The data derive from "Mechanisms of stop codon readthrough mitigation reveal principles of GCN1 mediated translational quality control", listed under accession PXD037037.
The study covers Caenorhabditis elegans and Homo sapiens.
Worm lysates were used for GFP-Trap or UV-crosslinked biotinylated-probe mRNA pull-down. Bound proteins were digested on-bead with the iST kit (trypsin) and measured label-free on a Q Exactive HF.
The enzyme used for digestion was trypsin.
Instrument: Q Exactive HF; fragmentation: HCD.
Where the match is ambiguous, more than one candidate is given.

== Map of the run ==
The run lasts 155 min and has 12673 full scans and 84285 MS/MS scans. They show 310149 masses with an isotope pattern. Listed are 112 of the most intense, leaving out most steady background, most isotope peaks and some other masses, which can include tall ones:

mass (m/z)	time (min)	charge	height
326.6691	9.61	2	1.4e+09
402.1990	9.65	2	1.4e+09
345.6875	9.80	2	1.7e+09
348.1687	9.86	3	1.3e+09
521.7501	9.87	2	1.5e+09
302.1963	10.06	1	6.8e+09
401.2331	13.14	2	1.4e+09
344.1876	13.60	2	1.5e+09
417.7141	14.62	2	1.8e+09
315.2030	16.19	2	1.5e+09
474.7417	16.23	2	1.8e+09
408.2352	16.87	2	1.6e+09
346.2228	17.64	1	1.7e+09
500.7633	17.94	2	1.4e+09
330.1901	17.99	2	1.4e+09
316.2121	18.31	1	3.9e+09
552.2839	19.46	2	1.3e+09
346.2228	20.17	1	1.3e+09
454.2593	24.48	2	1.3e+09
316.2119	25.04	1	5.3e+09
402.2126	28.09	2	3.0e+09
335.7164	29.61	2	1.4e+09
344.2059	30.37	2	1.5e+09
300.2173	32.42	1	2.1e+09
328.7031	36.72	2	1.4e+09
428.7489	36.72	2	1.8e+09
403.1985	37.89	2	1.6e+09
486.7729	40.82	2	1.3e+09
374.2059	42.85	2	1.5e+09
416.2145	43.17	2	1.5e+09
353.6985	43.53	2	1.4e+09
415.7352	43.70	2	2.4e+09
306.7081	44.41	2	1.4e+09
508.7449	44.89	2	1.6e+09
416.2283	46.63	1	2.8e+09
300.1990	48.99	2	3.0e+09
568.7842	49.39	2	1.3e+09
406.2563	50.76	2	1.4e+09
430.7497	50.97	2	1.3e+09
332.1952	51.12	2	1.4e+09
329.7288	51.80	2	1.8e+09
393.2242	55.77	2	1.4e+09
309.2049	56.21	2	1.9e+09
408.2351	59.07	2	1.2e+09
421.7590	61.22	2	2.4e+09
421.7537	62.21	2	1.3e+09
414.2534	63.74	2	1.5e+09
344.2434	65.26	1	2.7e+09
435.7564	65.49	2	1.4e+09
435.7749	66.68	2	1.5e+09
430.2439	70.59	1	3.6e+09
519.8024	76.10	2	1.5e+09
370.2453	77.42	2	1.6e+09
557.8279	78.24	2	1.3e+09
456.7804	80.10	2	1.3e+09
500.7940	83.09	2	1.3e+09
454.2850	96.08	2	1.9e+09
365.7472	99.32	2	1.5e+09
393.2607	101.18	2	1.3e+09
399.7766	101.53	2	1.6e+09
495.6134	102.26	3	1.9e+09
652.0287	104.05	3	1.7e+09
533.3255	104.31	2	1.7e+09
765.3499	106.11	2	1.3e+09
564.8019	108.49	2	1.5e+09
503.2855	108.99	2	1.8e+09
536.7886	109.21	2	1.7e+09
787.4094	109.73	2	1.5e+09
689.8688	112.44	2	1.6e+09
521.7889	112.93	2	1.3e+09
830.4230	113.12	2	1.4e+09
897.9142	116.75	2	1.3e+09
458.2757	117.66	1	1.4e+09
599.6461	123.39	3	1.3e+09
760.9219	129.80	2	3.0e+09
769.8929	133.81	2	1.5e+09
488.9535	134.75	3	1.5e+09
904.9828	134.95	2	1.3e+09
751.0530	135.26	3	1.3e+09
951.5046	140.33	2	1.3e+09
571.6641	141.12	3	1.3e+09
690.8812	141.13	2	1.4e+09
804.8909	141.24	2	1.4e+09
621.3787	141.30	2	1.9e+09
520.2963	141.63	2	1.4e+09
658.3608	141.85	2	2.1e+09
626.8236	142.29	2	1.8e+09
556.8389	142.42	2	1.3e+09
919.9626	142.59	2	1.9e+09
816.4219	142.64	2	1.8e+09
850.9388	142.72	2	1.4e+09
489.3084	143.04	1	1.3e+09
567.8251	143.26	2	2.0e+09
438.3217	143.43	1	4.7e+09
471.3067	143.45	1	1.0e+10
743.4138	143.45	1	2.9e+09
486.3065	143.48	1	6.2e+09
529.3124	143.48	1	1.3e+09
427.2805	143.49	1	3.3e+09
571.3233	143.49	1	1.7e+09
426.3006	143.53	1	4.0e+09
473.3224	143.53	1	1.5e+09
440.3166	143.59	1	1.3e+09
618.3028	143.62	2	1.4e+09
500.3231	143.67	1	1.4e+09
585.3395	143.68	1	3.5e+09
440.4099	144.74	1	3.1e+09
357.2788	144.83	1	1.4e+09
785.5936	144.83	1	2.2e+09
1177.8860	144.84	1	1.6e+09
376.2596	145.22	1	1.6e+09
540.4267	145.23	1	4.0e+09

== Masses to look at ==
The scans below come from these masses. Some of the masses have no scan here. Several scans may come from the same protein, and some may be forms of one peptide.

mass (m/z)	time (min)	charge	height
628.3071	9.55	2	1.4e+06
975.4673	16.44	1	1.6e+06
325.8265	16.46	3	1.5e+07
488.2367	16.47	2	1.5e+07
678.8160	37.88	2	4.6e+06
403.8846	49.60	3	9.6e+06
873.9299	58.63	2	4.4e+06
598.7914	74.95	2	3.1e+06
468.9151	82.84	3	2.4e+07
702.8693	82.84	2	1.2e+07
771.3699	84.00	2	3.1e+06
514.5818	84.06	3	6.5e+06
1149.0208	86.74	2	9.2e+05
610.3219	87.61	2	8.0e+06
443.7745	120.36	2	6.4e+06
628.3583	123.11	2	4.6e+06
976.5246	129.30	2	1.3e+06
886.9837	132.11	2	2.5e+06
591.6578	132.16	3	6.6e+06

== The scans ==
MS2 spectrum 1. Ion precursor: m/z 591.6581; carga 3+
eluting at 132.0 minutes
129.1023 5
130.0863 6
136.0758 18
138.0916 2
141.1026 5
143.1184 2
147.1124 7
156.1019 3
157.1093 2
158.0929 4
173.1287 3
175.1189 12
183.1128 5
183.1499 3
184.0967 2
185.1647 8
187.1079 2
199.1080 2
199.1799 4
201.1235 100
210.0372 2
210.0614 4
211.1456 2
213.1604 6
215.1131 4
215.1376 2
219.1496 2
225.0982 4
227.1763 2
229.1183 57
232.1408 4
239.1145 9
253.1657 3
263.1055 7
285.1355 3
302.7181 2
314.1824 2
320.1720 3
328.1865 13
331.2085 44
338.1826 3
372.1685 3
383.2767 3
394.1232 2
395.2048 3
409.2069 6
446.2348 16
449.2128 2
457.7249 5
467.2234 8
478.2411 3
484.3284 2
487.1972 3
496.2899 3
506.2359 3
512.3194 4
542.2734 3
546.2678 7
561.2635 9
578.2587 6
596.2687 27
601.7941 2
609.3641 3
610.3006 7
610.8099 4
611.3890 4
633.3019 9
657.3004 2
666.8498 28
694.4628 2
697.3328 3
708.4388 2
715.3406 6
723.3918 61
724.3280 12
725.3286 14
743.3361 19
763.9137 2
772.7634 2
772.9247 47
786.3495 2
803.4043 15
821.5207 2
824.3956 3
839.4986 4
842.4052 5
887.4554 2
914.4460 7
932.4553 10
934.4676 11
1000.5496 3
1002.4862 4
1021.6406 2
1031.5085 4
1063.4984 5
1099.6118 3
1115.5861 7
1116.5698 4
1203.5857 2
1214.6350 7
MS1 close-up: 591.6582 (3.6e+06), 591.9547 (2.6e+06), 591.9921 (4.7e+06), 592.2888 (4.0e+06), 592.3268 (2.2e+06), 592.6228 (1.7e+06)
Likeliest peptide: DLVLIREPIYDDVGR
Match confidence: confident
Also possible: none close
Labelled peaks:
- 136.0758: Imm-Y
- 157.1093: y1-H2O
- 158.0929: y1-NH3
- 175.1189: y1
- 183.1499: PI-CO internal
- 185.1647: LV-CO internal
- 199.1799: LI-CO internal
- 201.1235: a2
- 211.1456: PI internal
- 213.1604: LV internal
- 215.1131: y2-NH3
- 227.1763: LI internal
- 229.1183: b2
- 232.1408: y2
- 314.1824: y3-NH3
- 328.1865: b3
- 331.2085: y3
- 383.2767: LIR internal
- 394.1232: YDD internal
- 446.2348: y4
- 496.2899: IREP internal
- 512.3194: LIRE internal
- 561.2635: y5
- 601.7941: y10-NH3²⁺
- 610.3006: y10²⁺
- 666.8498: y11²⁺
- 723.3918: y12²⁺
- 724.3280: y6
- 763.9137: y13-H2O²⁺
- 772.9247: y13²⁺
- 839.4986: b7
- 934.4676: y8
- 1063.4984: y9
Probable co-eluting peptide: HTVEEFVEGLSHFDK/3 at m/z 591.95, with y1 147.1124, b2 239.1145, b3 338.1826, y3 409.2069, b4 467.2234, y4 546.2678, b5 596.2687, y5 633.3019, b6 743.3361, y7 803.4043, b7 842.4052, y9 1031.5085

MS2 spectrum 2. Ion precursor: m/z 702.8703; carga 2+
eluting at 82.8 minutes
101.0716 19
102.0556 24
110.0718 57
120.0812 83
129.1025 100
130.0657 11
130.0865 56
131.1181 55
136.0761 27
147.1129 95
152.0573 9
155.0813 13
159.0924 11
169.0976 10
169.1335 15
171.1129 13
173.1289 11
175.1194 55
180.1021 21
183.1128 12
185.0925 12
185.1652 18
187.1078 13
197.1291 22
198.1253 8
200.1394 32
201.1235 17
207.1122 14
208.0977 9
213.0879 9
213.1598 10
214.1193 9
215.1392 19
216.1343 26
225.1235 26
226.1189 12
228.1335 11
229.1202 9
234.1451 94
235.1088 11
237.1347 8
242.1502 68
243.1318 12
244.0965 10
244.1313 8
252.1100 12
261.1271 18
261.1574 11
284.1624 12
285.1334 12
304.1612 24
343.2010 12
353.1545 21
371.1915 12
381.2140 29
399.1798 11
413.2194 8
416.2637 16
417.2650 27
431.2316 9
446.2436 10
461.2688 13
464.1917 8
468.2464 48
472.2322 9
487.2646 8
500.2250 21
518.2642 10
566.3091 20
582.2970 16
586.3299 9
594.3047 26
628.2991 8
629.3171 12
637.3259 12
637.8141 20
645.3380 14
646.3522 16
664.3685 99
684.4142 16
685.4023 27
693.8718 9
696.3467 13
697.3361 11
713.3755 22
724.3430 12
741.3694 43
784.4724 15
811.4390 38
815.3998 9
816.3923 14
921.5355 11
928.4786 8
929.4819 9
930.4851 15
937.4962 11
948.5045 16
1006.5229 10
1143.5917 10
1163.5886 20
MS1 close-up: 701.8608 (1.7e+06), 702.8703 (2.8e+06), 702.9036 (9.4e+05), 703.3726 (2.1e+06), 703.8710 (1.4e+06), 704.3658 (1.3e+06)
Likeliest peptide: LQTNHFPVSFSK
Match confidence: confident
Also possible: none close
Labelled peaks:
- 101.0716: Imm-Q
- 110.0718: Imm-H
- 120.0812: Imm-F
- 129.1025: y1-H2O
- 130.0865: y1-NH3
- 147.1129: y1
- 169.0976: VS-H2O internal
- 169.1335: PV-CO internal
- 187.1078: VS internal
- 197.1291: PV internal
- 207.1122: SF-CO internal
- 216.1343: y2-H2O
- 225.1235: b2-NH3
- 234.1451: y2
- 235.1088: SF internal
- 242.1502: b2
- 252.1100: NH internal
- 284.1624: PVS internal
- 285.1334: HF internal
- 343.2010: b3
- 371.1915: b6²⁺
- 381.2140: y3
- 399.1798: NHF internal
- 431.2316: FPVS internal
- 468.2464: y4
- 500.2250: TNHF internal
- 518.2642: PVSFS internal
- 566.3091: a5
- 582.2970: y10²⁺
- 594.3047: b5
- 637.3259: y11-H2O²⁺
- 637.8141: y11-NH3²⁺
- 646.3522: y6-H2O
- 664.3685: y6
- 693.8718: precursor-H2O²⁺
- 713.3755: a6
- 724.3430: b6-NH3
- 741.3694: b6
- 811.4390: y7
- 930.4851: y8-H2O
- 937.4962: b8
- 948.5045: y8
- 1006.5229: b9-H2O
- 1163.5886: y10

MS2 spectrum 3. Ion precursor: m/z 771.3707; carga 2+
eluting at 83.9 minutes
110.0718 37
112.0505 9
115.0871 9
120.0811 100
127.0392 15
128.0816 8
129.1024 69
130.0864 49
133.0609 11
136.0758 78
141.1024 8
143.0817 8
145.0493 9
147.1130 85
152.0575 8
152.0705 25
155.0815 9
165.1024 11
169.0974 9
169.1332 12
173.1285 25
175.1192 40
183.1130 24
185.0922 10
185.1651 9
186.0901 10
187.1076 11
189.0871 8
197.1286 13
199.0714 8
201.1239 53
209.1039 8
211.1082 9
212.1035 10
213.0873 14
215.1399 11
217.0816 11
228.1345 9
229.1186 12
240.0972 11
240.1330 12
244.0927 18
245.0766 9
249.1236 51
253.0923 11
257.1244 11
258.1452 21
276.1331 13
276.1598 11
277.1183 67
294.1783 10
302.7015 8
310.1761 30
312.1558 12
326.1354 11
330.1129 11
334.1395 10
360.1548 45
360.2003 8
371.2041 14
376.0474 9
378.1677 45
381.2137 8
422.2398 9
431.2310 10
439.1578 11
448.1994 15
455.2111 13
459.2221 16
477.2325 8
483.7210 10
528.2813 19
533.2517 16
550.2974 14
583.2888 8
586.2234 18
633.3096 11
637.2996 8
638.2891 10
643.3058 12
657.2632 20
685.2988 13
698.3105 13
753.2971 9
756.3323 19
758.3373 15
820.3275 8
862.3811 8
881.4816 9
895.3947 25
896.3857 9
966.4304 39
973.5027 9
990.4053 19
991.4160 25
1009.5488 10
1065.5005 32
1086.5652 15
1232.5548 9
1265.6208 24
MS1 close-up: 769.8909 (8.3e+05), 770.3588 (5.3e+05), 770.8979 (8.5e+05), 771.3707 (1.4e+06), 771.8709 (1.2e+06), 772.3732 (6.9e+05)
Likeliest peptide: FETVVAHDDFAYK
Match confidence: confident
Also possible: none close
Labelled peaks:
- 110.0718: Imm-H
- 120.0811: Imm-F
- 129.1024: y1-H2O
- 130.0864: y1-NH3
- 136.0758: Imm-Y
- 147.1130: y1
- 173.1285: TV-CO internal
- 183.1130: TV-H2O internal
- 201.1239: TV internal
- 209.1039: AH internal
- 249.1236: a2
- 253.0923: HD internal
- 277.1183: b2
- 310.1761: y2
- 334.1395: DFA internal
- 360.1548: b3-H2O
- 378.1677: b3
- 381.2137: y3
- 439.1578: AHDD internal
- 448.1994: y7²⁺
- 459.2221: b4-H2O
- 477.2325: b4
- 483.7210: y8²⁺
- 528.2813: y4
- 533.2517: y9²⁺
- 633.3096: y11²⁺
- 643.3058: y5
- 698.3105: b12²⁺
- 758.3373: y6
- 895.3947: y7
- 966.4304: y8
- 1065.5005: y9
- 1232.5548: b11
- 1265.6208: y11

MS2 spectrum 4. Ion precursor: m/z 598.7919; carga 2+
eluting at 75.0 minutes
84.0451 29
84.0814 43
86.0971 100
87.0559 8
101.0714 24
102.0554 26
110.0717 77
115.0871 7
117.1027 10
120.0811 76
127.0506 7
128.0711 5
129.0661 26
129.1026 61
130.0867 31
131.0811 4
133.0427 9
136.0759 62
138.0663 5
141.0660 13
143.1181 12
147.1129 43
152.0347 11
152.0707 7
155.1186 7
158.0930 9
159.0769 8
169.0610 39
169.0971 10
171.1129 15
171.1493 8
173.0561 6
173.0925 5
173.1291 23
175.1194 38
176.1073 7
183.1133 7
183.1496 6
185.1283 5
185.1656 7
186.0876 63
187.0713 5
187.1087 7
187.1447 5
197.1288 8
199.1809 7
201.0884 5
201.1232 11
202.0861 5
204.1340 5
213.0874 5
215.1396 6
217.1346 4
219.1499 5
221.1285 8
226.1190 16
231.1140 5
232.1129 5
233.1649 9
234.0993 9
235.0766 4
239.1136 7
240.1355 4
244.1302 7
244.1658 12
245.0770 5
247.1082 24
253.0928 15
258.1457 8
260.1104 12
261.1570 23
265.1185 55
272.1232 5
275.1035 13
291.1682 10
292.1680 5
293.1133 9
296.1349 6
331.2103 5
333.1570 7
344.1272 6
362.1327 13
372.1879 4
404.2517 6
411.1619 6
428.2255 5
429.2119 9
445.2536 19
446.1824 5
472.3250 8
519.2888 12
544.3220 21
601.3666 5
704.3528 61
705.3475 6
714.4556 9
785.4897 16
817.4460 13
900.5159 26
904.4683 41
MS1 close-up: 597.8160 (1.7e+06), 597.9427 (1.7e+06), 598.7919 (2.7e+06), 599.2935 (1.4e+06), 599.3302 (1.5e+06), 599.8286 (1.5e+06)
Likeliest peptide: EYSIC(cam)VNGVR
Match confidence: confident
Also possible: none close
Labelled peaks:
- 84.0451: Imm-E-H2O
- 86.0971: Imm-L/I
- 87.0559: Imm-N
- 102.0554: a1
- 133.0427: Imm-C(cam)
- 136.0759: Imm-Y
- 158.0930: y1-NH3
- 175.1194: y1
- 265.1185: a2
- 275.1035: b2-H2O
- 293.1133: b2
- 331.2103: y3
- 362.1327: b3-H2O
- 428.2255: y4-NH3
- 445.2536: y4
- 544.3220: y5
- 704.3528: y6
- 904.4683: y8

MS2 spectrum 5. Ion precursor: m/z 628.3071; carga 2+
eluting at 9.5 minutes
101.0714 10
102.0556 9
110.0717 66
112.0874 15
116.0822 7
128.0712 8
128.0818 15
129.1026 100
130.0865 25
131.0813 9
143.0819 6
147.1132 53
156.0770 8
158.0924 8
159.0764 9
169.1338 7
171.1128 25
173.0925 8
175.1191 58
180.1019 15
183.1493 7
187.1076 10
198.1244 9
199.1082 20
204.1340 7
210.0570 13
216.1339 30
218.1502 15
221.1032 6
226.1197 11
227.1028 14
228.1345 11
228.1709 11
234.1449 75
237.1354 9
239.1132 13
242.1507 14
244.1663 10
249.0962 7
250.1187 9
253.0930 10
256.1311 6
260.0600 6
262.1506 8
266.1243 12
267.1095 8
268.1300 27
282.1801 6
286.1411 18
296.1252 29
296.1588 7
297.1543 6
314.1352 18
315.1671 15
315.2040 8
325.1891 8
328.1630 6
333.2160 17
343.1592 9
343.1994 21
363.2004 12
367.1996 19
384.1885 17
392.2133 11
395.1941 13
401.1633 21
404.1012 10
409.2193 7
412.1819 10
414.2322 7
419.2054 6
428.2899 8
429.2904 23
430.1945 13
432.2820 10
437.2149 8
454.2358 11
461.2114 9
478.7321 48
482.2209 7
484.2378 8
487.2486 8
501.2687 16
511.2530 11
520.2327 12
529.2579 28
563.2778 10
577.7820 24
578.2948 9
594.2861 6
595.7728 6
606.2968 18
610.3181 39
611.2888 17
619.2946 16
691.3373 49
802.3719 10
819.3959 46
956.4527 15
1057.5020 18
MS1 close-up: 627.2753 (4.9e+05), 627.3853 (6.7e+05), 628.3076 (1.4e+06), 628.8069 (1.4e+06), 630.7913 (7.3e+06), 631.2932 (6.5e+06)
Likeliest peptide: TPTHQGAAESTR
Match confidence: confident
Also possible: none close
Labelled peaks:
- 101.0714: Imm-Q
- 102.0556: Imm-E
- 110.0717: Imm-H
- 112.0874: Imm-R-NH3
- 158.0924: y1-NH3
- 171.1128: a2
- 175.1191: y1
- 199.1082: b2
- 328.1630: QGAA internal
- 363.2004: y3
- 409.2193: a4
- 419.2054: b4-H2O
- 437.2149: b4
- 478.7321: y9²⁺
- 529.2579: y10²⁺
- 563.2778: y5
- 577.7820: y11²⁺
- 619.2946: precursor-H2O²⁺
- 691.3373: y7
- 802.3719: y8-NH3
- 819.3959: y8
- 956.4527: y9
- 1057.5020: y10

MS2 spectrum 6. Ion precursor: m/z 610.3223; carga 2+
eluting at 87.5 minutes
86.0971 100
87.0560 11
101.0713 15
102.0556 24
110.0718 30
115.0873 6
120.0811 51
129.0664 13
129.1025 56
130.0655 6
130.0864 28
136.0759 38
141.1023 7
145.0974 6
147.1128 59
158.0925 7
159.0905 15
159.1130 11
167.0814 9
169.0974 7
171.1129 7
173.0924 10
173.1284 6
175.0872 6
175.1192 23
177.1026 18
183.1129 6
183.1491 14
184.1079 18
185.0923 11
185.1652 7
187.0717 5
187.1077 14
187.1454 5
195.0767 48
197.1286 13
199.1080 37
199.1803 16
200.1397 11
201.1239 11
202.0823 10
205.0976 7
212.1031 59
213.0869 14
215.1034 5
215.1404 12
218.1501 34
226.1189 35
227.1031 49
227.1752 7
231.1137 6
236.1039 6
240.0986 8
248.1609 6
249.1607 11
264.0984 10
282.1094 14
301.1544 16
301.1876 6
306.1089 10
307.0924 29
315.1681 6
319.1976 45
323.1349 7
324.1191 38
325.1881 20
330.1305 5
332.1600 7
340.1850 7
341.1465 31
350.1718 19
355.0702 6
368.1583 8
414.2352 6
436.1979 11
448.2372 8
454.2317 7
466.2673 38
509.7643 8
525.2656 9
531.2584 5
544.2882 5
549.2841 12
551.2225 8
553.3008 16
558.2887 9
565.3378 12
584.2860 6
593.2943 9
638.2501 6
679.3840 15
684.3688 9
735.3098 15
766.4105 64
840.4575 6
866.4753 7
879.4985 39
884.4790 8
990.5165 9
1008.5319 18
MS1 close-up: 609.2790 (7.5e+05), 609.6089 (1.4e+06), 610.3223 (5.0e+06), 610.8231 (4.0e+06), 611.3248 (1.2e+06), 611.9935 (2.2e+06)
Likeliest peptide: NPEISNVFTAK
Match confidence: confident
Also possible: none close
Labelled peaks:
- 86.0971: Imm-L/I
- 87.0560: a1
- 102.0556: Imm-E
- 120.0811: Imm-F
- 129.1025: y1-H2O
- 130.0864: y1-NH3
- 145.0974: TA-CO internal
- 147.1128: y1
- 173.0924: TA internal
- 184.1079: a2
- 195.0767: b2-NH3
- 199.1080: PE-CO internal
- 200.1397: y2-H2O
- 201.1239: y2-NH3
- 202.0823: SN internal
- 212.1031: b2
- 218.1501: y2
- 227.1031: PE internal
- 301.1876: y3-H2O
- 315.1681: ISN internal
- 319.1976: y3
- 323.1349: b3-H2O
- 324.1191: b3-NH3
- 340.1850: PEI internal
- 341.1465: b3
- 414.2352: ISNV internal
- 454.2317: b4
- 466.2673: y4
- 544.2882: y10-H2O²⁺
- 553.3008: y10²⁺
- 565.3378: y5
- 679.3840: y6
- 766.4105: y7
- 879.4985: y8
- 990.5165: y9-H2O
- 1008.5319: y9

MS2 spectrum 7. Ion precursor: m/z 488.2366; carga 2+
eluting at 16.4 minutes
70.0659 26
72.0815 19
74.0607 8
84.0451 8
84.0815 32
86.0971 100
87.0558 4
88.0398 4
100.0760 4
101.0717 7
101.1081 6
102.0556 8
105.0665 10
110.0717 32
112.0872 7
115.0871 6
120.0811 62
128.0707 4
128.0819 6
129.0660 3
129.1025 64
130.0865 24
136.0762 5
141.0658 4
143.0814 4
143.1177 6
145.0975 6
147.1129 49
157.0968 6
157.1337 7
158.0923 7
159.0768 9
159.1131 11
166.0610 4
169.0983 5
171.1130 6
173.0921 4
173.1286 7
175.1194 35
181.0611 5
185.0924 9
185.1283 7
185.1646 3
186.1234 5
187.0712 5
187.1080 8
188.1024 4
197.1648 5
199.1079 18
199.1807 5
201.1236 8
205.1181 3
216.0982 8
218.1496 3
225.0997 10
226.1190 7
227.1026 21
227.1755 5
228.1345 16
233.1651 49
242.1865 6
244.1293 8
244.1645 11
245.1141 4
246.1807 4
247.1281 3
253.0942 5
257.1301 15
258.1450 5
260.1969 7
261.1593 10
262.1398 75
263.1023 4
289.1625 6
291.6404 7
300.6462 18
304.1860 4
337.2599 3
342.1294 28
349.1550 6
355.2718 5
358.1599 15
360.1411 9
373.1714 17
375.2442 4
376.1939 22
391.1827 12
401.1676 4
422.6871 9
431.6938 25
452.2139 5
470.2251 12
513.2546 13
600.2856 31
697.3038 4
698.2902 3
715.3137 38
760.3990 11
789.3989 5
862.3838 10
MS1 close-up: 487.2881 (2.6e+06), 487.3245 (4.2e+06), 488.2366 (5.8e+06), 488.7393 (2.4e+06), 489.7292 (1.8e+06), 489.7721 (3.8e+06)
Likeliest peptide: LFDSHSNR
Match confidence: confident
Also possible: none close
Labelled peaks:
- 86.0971: Imm-L/I
- 87.0558: Imm-N
- 88.0398: Imm-D
- 110.0717: Imm-H
- 112.0872: Imm-R-NH3
- 120.0811: Imm-F
- 158.0923: y1-NH3
- 175.1194: y1
- 233.1651: a2
- 257.1301: y4²⁺
- 261.1593: b2
- 289.1625: y2
- 291.6404: b5-H2O²⁺
- 300.6462: b5²⁺
- 349.1550: y6-H2O²⁺
- 358.1599: y6²⁺
- 376.1939: b3
- 422.6871: y7-H2O²⁺
- 431.6938: y7²⁺
- 513.2546: y4
- 600.2856: b5
- 697.3038: y6-H2O
- 698.2902: y6-NH3
- 715.3137: y6
- 862.3838: y7

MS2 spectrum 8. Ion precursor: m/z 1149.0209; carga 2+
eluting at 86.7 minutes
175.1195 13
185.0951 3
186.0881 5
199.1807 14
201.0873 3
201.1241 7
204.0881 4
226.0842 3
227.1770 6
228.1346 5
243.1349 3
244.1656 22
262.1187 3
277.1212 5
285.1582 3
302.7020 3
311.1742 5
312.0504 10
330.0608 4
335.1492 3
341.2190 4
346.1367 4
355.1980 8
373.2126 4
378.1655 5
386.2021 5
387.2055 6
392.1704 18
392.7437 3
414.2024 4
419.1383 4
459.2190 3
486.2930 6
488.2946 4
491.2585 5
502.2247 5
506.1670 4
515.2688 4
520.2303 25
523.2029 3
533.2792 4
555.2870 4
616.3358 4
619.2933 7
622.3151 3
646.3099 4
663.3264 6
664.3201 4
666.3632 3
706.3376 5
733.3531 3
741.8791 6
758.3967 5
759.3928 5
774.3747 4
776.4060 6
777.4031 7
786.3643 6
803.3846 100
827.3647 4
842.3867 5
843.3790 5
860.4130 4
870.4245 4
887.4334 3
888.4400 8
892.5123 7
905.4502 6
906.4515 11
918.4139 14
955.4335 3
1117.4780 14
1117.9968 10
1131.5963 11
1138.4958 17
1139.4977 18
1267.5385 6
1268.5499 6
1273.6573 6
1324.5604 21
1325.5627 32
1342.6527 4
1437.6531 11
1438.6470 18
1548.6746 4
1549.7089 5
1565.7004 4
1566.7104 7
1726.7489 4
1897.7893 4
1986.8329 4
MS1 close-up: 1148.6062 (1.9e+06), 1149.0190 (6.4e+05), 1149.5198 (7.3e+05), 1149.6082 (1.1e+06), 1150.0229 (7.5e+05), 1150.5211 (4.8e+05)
Likeliest peptide: LISSGNC(cam)QLGEGYDPSVQGC(cam)R
Match confidence: confident
Also possible: none close
Labelled peaks:
- 175.1195: y1
- 186.0881: QG internal
- 199.1807: a2
- 201.1241: IS internal
- 227.1770: b2
- 228.1346: VQ internal
- 285.1582: VQG internal
- 335.1492: y2
- 346.1367: SSGN internal
- 392.1704: y3
- 419.1383: SGNC(cam) internal
- 520.2303: y4
- 555.2870: b6-NH3
- 619.2933: y5
- 706.3376: y6
- 786.3643: y7-NH3
- 803.3846: y7
- 842.3867: b8-H2O
- 843.3790: b8-NH3
- 918.4139: y8
- 1138.4958: y10
- 1139.4977: y10 M+1
- 1267.5385: y11
- 1268.5499: y11 M+1
- 1324.5604: y12
- 1325.5627: y12 M+1
- 1437.6531: y13
- 1438.6470: y13 M+1
- 1548.6746: y14-NH3
- 1565.7004: y14
- 1566.7104: y14 M+1

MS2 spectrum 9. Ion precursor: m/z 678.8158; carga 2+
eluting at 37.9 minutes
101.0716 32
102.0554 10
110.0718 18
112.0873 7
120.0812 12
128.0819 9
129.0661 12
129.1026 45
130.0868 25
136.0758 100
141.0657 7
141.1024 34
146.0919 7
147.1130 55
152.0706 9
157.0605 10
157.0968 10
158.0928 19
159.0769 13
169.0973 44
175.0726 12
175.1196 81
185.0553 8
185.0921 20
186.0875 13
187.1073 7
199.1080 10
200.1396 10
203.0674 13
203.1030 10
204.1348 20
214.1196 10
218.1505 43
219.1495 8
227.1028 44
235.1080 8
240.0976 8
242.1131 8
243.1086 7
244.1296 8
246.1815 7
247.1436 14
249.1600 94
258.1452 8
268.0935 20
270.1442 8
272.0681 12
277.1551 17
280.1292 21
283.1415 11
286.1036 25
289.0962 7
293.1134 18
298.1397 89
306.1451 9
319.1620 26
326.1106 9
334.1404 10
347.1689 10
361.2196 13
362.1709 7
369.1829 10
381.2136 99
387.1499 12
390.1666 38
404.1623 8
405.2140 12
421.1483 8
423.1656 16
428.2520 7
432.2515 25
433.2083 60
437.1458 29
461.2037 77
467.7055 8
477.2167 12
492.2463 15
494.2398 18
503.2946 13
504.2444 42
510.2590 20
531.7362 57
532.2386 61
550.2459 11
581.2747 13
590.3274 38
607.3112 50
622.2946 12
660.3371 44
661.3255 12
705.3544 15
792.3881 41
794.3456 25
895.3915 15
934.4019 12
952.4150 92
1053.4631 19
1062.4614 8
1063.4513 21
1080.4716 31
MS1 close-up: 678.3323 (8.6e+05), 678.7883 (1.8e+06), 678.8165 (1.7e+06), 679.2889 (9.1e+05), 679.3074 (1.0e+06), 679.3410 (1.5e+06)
Likeliest peptide: YIQC(cam)SDSAASVR
Match confidence: confident
Also possible: none close
Labelled peaks:
- 101.0716: Imm-Q
- 112.0873: Imm-R-NH3
- 136.0758: Imm-Y
- 158.0928: y1-NH3
- 175.1196: y1
- 249.1600: a2
- 258.1452: ASV internal
- 277.1551: b2
- 361.2196: y3
- 405.2140: b3
- 467.7055: y9-H2O²⁺
- 503.2946: y5
- 531.7362: y10-H2O²⁺
- 532.2386: y10-H2O²⁺ M+1
- 590.3274: y6
- 705.3544: y7
- 792.3881: y8
- 934.4019: y9-H2O
- 952.4150: y9
- 1062.4614: y10-H2O
- 1063.4513: y10-NH3
- 1080.4716: y10

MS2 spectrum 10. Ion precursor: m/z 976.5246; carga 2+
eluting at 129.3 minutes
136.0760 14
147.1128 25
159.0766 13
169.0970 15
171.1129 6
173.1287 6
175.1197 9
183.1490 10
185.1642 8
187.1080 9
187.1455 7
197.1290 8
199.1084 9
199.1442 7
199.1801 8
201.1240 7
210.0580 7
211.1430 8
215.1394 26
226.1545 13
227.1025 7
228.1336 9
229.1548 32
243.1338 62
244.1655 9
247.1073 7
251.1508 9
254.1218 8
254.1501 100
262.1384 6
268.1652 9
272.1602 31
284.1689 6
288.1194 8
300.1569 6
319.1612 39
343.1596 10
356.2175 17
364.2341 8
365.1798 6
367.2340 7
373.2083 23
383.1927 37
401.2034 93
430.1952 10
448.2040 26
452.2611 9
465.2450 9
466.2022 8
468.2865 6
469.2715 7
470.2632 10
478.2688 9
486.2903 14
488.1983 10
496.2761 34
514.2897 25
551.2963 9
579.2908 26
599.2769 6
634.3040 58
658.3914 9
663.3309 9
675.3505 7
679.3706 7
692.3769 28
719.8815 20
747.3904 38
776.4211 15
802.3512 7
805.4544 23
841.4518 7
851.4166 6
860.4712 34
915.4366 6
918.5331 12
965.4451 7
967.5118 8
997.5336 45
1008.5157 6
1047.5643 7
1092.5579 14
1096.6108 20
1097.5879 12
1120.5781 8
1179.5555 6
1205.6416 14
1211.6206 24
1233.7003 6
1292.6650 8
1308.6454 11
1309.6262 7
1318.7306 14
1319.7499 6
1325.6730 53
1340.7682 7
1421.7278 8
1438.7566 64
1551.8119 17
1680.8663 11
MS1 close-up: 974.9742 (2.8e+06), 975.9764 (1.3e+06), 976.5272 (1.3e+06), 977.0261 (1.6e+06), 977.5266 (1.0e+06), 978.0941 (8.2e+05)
Likeliest peptide: not identified

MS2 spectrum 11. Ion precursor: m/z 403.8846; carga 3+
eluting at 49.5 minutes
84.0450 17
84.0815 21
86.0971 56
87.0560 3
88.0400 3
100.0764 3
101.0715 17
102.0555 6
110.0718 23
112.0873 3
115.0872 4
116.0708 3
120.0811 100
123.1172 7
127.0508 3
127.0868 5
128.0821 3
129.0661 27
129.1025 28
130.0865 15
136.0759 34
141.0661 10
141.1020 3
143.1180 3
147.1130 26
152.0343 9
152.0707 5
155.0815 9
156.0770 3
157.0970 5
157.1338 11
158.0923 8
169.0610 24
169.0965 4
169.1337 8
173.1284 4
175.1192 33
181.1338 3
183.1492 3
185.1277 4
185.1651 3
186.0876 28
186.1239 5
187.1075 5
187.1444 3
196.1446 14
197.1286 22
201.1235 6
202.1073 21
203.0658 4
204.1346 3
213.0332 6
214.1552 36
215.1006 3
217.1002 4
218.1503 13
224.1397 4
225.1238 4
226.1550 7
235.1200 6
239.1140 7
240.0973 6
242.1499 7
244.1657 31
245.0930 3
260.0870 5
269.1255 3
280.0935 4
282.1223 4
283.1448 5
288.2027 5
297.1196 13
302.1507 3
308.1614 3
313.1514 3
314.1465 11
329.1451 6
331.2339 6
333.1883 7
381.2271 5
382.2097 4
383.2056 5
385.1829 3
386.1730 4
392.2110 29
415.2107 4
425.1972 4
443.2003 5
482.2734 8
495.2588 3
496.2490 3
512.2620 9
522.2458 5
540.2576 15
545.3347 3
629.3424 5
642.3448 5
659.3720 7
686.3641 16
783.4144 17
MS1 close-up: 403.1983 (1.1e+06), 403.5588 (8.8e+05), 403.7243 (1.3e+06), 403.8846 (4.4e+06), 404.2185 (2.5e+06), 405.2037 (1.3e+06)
Likeliest peptide: GQQIPGFTHPK
Match confidence: confident
Also possible: none close
Labelled peaks:
- 84.0450: Imm-Q-NH3
- 84.0815: Imm-K-NH3
- 86.0971: Imm-L/I
- 101.0715: Imm-Q
- 110.0718: Imm-H
- 120.0811: Imm-F
- 127.0868: PG-CO internal
- 129.1025: y1-H2O
- 130.0865: y1-NH3
- 147.1130: y1
- 155.0815: PG internal
- 158.0923: a2
- 169.0610: b2-NH3
- 186.0876: b2
- 214.1552: QI-CO internal
- 226.1550: y2-H2O
- 235.1200: HP internal
- 239.1140: TH internal
- 242.1499: QI internal
- 244.1657: y2
- 297.1196: b3-NH3
- 302.1507: PGF internal
- 314.1465: b3
- 381.2271: y3
- 383.2056: y7-H2O²⁺
- 392.2110: y7²⁺
- 482.2734: y4
- 540.2576: PGFTH internal
- 629.3424: y5
- 686.3641: y6
- 783.4144: y7

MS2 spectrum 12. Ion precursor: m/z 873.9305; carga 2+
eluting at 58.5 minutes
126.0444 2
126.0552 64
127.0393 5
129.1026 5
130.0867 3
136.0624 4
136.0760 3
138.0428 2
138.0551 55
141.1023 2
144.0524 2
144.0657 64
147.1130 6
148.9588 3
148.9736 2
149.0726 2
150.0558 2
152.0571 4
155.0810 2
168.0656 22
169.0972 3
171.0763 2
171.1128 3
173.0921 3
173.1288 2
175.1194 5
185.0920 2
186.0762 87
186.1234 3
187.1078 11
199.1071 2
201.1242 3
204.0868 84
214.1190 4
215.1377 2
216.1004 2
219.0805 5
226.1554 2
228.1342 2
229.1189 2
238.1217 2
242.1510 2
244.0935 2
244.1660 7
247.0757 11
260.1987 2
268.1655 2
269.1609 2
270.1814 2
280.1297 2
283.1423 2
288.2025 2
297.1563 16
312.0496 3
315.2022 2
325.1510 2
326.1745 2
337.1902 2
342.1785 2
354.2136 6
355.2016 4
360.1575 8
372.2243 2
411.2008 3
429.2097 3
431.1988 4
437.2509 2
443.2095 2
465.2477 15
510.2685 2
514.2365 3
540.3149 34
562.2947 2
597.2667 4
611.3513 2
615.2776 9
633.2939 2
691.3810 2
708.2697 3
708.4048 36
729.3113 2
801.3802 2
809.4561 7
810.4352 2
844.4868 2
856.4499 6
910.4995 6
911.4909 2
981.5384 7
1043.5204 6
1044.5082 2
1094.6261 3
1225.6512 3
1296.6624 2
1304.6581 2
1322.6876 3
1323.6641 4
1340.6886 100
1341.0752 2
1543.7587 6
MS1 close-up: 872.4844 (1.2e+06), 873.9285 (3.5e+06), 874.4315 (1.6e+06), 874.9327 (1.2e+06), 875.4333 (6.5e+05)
Likeliest peptide: DMIATTPAPAQPK + O-linked sugar of composition HexNAc2 (+406.159 Da) (site open)
Match confidence: fairly confident
Also possible: none close
Labelled peaks:
- 129.1026: y1-H2O
- 130.0867: y1-NH3
- 138.0551: oxonium HexNAc fragment
- 141.1023: PA-CO internal
- 144.0657: oxonium HexNAc fragment
- 147.1130: y1
- 155.0810: AT-H2O internal
- 168.0656: oxonium HexNAc-2H2O
- 169.0972: PA internal
- 171.1128: TP-CO internal
- 173.0921: AT internal
- 186.0762: oxonium HexNAc-H2O
- 199.1071: TP internal
- 204.0868: oxonium HexNAc
- 219.0805: a2
- 226.1554: y2-H2O
- 244.1660: y2
- 247.0757: b2
- 297.1563: PAQ internal
- 337.1902: PAPA internal
- 354.2136: y3-H2O
- 355.2016: y3-NH3
- 360.1575: b3
- 372.2243: y3
- 431.1988: b4
- 465.2477: PAPAQ internal
- 514.2365: b5-H2O
- 540.3149: y5
- 611.3513: y6
- 615.2776: b6-H2O
- 633.2939: b6
- 691.3810: y7-NH3
- 708.4048: y7
- 801.3802: b8
- 809.4561: y8
- 910.4995: y9
- 981.5384: y10
- 1094.6261: y11
- 1225.6512: y12
- 1340.6886: Y0
- 1543.7587: Y1

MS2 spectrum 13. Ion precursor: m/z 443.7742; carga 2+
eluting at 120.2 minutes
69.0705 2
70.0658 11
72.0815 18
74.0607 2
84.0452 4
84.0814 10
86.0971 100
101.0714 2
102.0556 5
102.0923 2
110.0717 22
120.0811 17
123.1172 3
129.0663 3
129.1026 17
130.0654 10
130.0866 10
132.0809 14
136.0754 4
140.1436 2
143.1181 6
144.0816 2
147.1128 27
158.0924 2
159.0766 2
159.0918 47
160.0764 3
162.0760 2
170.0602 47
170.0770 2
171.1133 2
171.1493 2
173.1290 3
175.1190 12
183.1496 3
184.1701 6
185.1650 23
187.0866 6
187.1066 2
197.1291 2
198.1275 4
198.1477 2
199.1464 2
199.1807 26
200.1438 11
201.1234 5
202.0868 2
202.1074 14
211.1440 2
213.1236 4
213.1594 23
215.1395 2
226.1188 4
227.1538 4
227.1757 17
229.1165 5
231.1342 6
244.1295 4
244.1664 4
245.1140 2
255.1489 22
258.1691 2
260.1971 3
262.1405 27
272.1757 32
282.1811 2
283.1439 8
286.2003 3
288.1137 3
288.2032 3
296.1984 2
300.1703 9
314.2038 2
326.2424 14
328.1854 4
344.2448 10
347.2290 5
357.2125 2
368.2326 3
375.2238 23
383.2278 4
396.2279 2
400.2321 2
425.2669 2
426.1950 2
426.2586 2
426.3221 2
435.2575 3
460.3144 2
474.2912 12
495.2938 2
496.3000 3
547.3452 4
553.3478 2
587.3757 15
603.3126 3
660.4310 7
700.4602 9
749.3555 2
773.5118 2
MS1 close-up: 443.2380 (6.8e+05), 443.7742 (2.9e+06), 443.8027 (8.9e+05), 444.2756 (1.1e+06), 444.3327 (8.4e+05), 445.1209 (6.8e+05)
Likeliest peptide: WLIVIDK
Match confidence: confident
Also possible: none close
Labelled peaks:
- 72.0815: Imm-V
- 84.0814: Imm-K-NH3
- 86.0971: Imm-L/I
- 129.1026: y1-H2O
- 130.0866: y1-NH3
- 147.1128: y1
- 159.0918: Imm-W
- 244.1295: y2-H2O
- 245.1140: y2-NH3
- 262.1405: y2
- 272.1757: a2
- 300.1703: b2
- 326.2424: LIV internal
- 328.1854: VID internal
- 357.2125: y3-H2O
- 375.2238: y3
- 435.2575: precursor-NH3²⁺
- 474.2912: y4
- 587.3757: y5
- 700.4602: y6

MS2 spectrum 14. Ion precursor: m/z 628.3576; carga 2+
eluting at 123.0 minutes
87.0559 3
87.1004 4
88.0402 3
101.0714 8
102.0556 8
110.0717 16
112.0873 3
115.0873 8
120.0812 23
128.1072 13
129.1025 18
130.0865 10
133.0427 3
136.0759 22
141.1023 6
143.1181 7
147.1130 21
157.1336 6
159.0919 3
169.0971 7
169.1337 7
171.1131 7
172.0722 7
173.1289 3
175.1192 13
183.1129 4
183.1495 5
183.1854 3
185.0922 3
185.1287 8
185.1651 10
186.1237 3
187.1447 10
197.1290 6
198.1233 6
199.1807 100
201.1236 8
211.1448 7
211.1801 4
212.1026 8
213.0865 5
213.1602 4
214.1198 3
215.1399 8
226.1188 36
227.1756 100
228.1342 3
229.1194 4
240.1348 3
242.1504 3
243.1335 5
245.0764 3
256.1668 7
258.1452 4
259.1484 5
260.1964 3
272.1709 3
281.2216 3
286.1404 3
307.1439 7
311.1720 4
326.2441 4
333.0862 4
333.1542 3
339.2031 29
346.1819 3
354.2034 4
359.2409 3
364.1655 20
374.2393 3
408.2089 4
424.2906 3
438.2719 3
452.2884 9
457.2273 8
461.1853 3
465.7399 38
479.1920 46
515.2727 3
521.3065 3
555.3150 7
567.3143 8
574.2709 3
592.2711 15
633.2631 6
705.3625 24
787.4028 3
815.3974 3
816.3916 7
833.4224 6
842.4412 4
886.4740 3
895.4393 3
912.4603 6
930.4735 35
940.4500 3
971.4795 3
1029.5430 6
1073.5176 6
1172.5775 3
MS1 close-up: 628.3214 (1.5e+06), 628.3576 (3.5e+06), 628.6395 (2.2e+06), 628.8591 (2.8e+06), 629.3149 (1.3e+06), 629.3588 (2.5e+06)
Likeliest peptide: LIVPQLIN(deam)GC(cam)K
Match confidence: confident
Also possible: none close
Labelled peaks:
- 101.0714: Imm-Q
- 129.1025: y1-H2O
- 130.0865: y1-NH3
- 133.0427: Imm-C(cam)
- 147.1130: y1
- 169.1337: VP-CO internal
- 185.1651: IV-CO internal
- 197.1290: VP internal
- 198.1233: PQ-CO internal
- 199.1807: a2
- 201.1236: IN(deam)-CO internal
- 213.1602: IV internal
- 226.1188: PQ internal
- 227.1756: b2
- 229.1194: IN(deam) internal
- 242.1504: QL internal
- 286.1404: IN(deam)G internal
- 307.1439: y2
- 326.2441: b3
- 333.0862: N(deam)GC(cam) internal
- 339.2031: PQL internal
- 364.1655: y3
- 438.2719: IVPQ internal
- 452.2884: PQLI internal
- 457.2273: y8-NH3²⁺
- 461.1853: y4-H2O
- 465.7399: y8²⁺
- 479.1920: y4
- 515.2727: y9²⁺
- 567.3143: PQLIN(deam) internal
- 592.2711: y5
- 705.3625: y6
- 816.3916: y7-NH3
- 833.4224: y7
- 930.4735: y8
- 1029.5430: y9

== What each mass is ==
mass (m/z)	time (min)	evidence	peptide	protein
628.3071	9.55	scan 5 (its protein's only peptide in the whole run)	TPTHQGAAESTR	eelo-1 (rests on one peptide)
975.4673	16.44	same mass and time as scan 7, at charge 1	LFDSHSNR	cbd-1
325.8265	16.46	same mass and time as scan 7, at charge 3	LFDSHSNR	cbd-1
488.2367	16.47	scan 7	LFDSHSNR	cbd-1
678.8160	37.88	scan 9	YIQC(cam)SDSAASVR	cbd-1
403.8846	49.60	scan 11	GQQIPGFTHPK	gcn-1
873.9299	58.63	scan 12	DMIATTPAPAQPK, carrying O-linked sugar of composition HexNAc2 (+406.159 Da) at an undetermined site	cbd-1
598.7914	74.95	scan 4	EYSIC(cam)VNGVR	cbd-1
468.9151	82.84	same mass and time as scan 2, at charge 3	LQTNHFPVSFSK	gfat-1
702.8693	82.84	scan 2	LQTNHFPVSFSK	gfat-1
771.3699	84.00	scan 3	FETVVAHDDFAYK	grd-10
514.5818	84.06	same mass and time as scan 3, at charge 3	FETVVAHDDFAYK	grd-10
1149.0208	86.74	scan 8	LISSGNC(cam)QLGEGYDPSVQGC(cam)R	cbd-1
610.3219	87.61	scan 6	NPEISNVFTAK	gcn-1
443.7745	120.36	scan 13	WLIVIDK	ife-1
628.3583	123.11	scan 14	LIVPQLIN(deam)GC(cam)K	gcn-1
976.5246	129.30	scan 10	unknown	-
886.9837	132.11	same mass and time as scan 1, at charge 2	DLVLIREPIYDDVGR	gcn-1
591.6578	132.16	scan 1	DLVLIREPIYDDVGR	gcn-1

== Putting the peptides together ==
- Scans 1, 6, 11 and 14: 4 peptides of TOG domain-containing protein (gcn-1, B3CJ34). These scans cover residues 186-196, 1180-1194, 2213-2223 and 2554-2564 of its 2634 residues.
- Scans 4, 7, 8, 9 and 12: 5 peptides of Chitin-binding domain protein cbd-1 (cbd-1, O45599). These scans cover residues 47-56, 801-812, 910-930, 1065-1072 and 1090-1102 of its 1319 residues.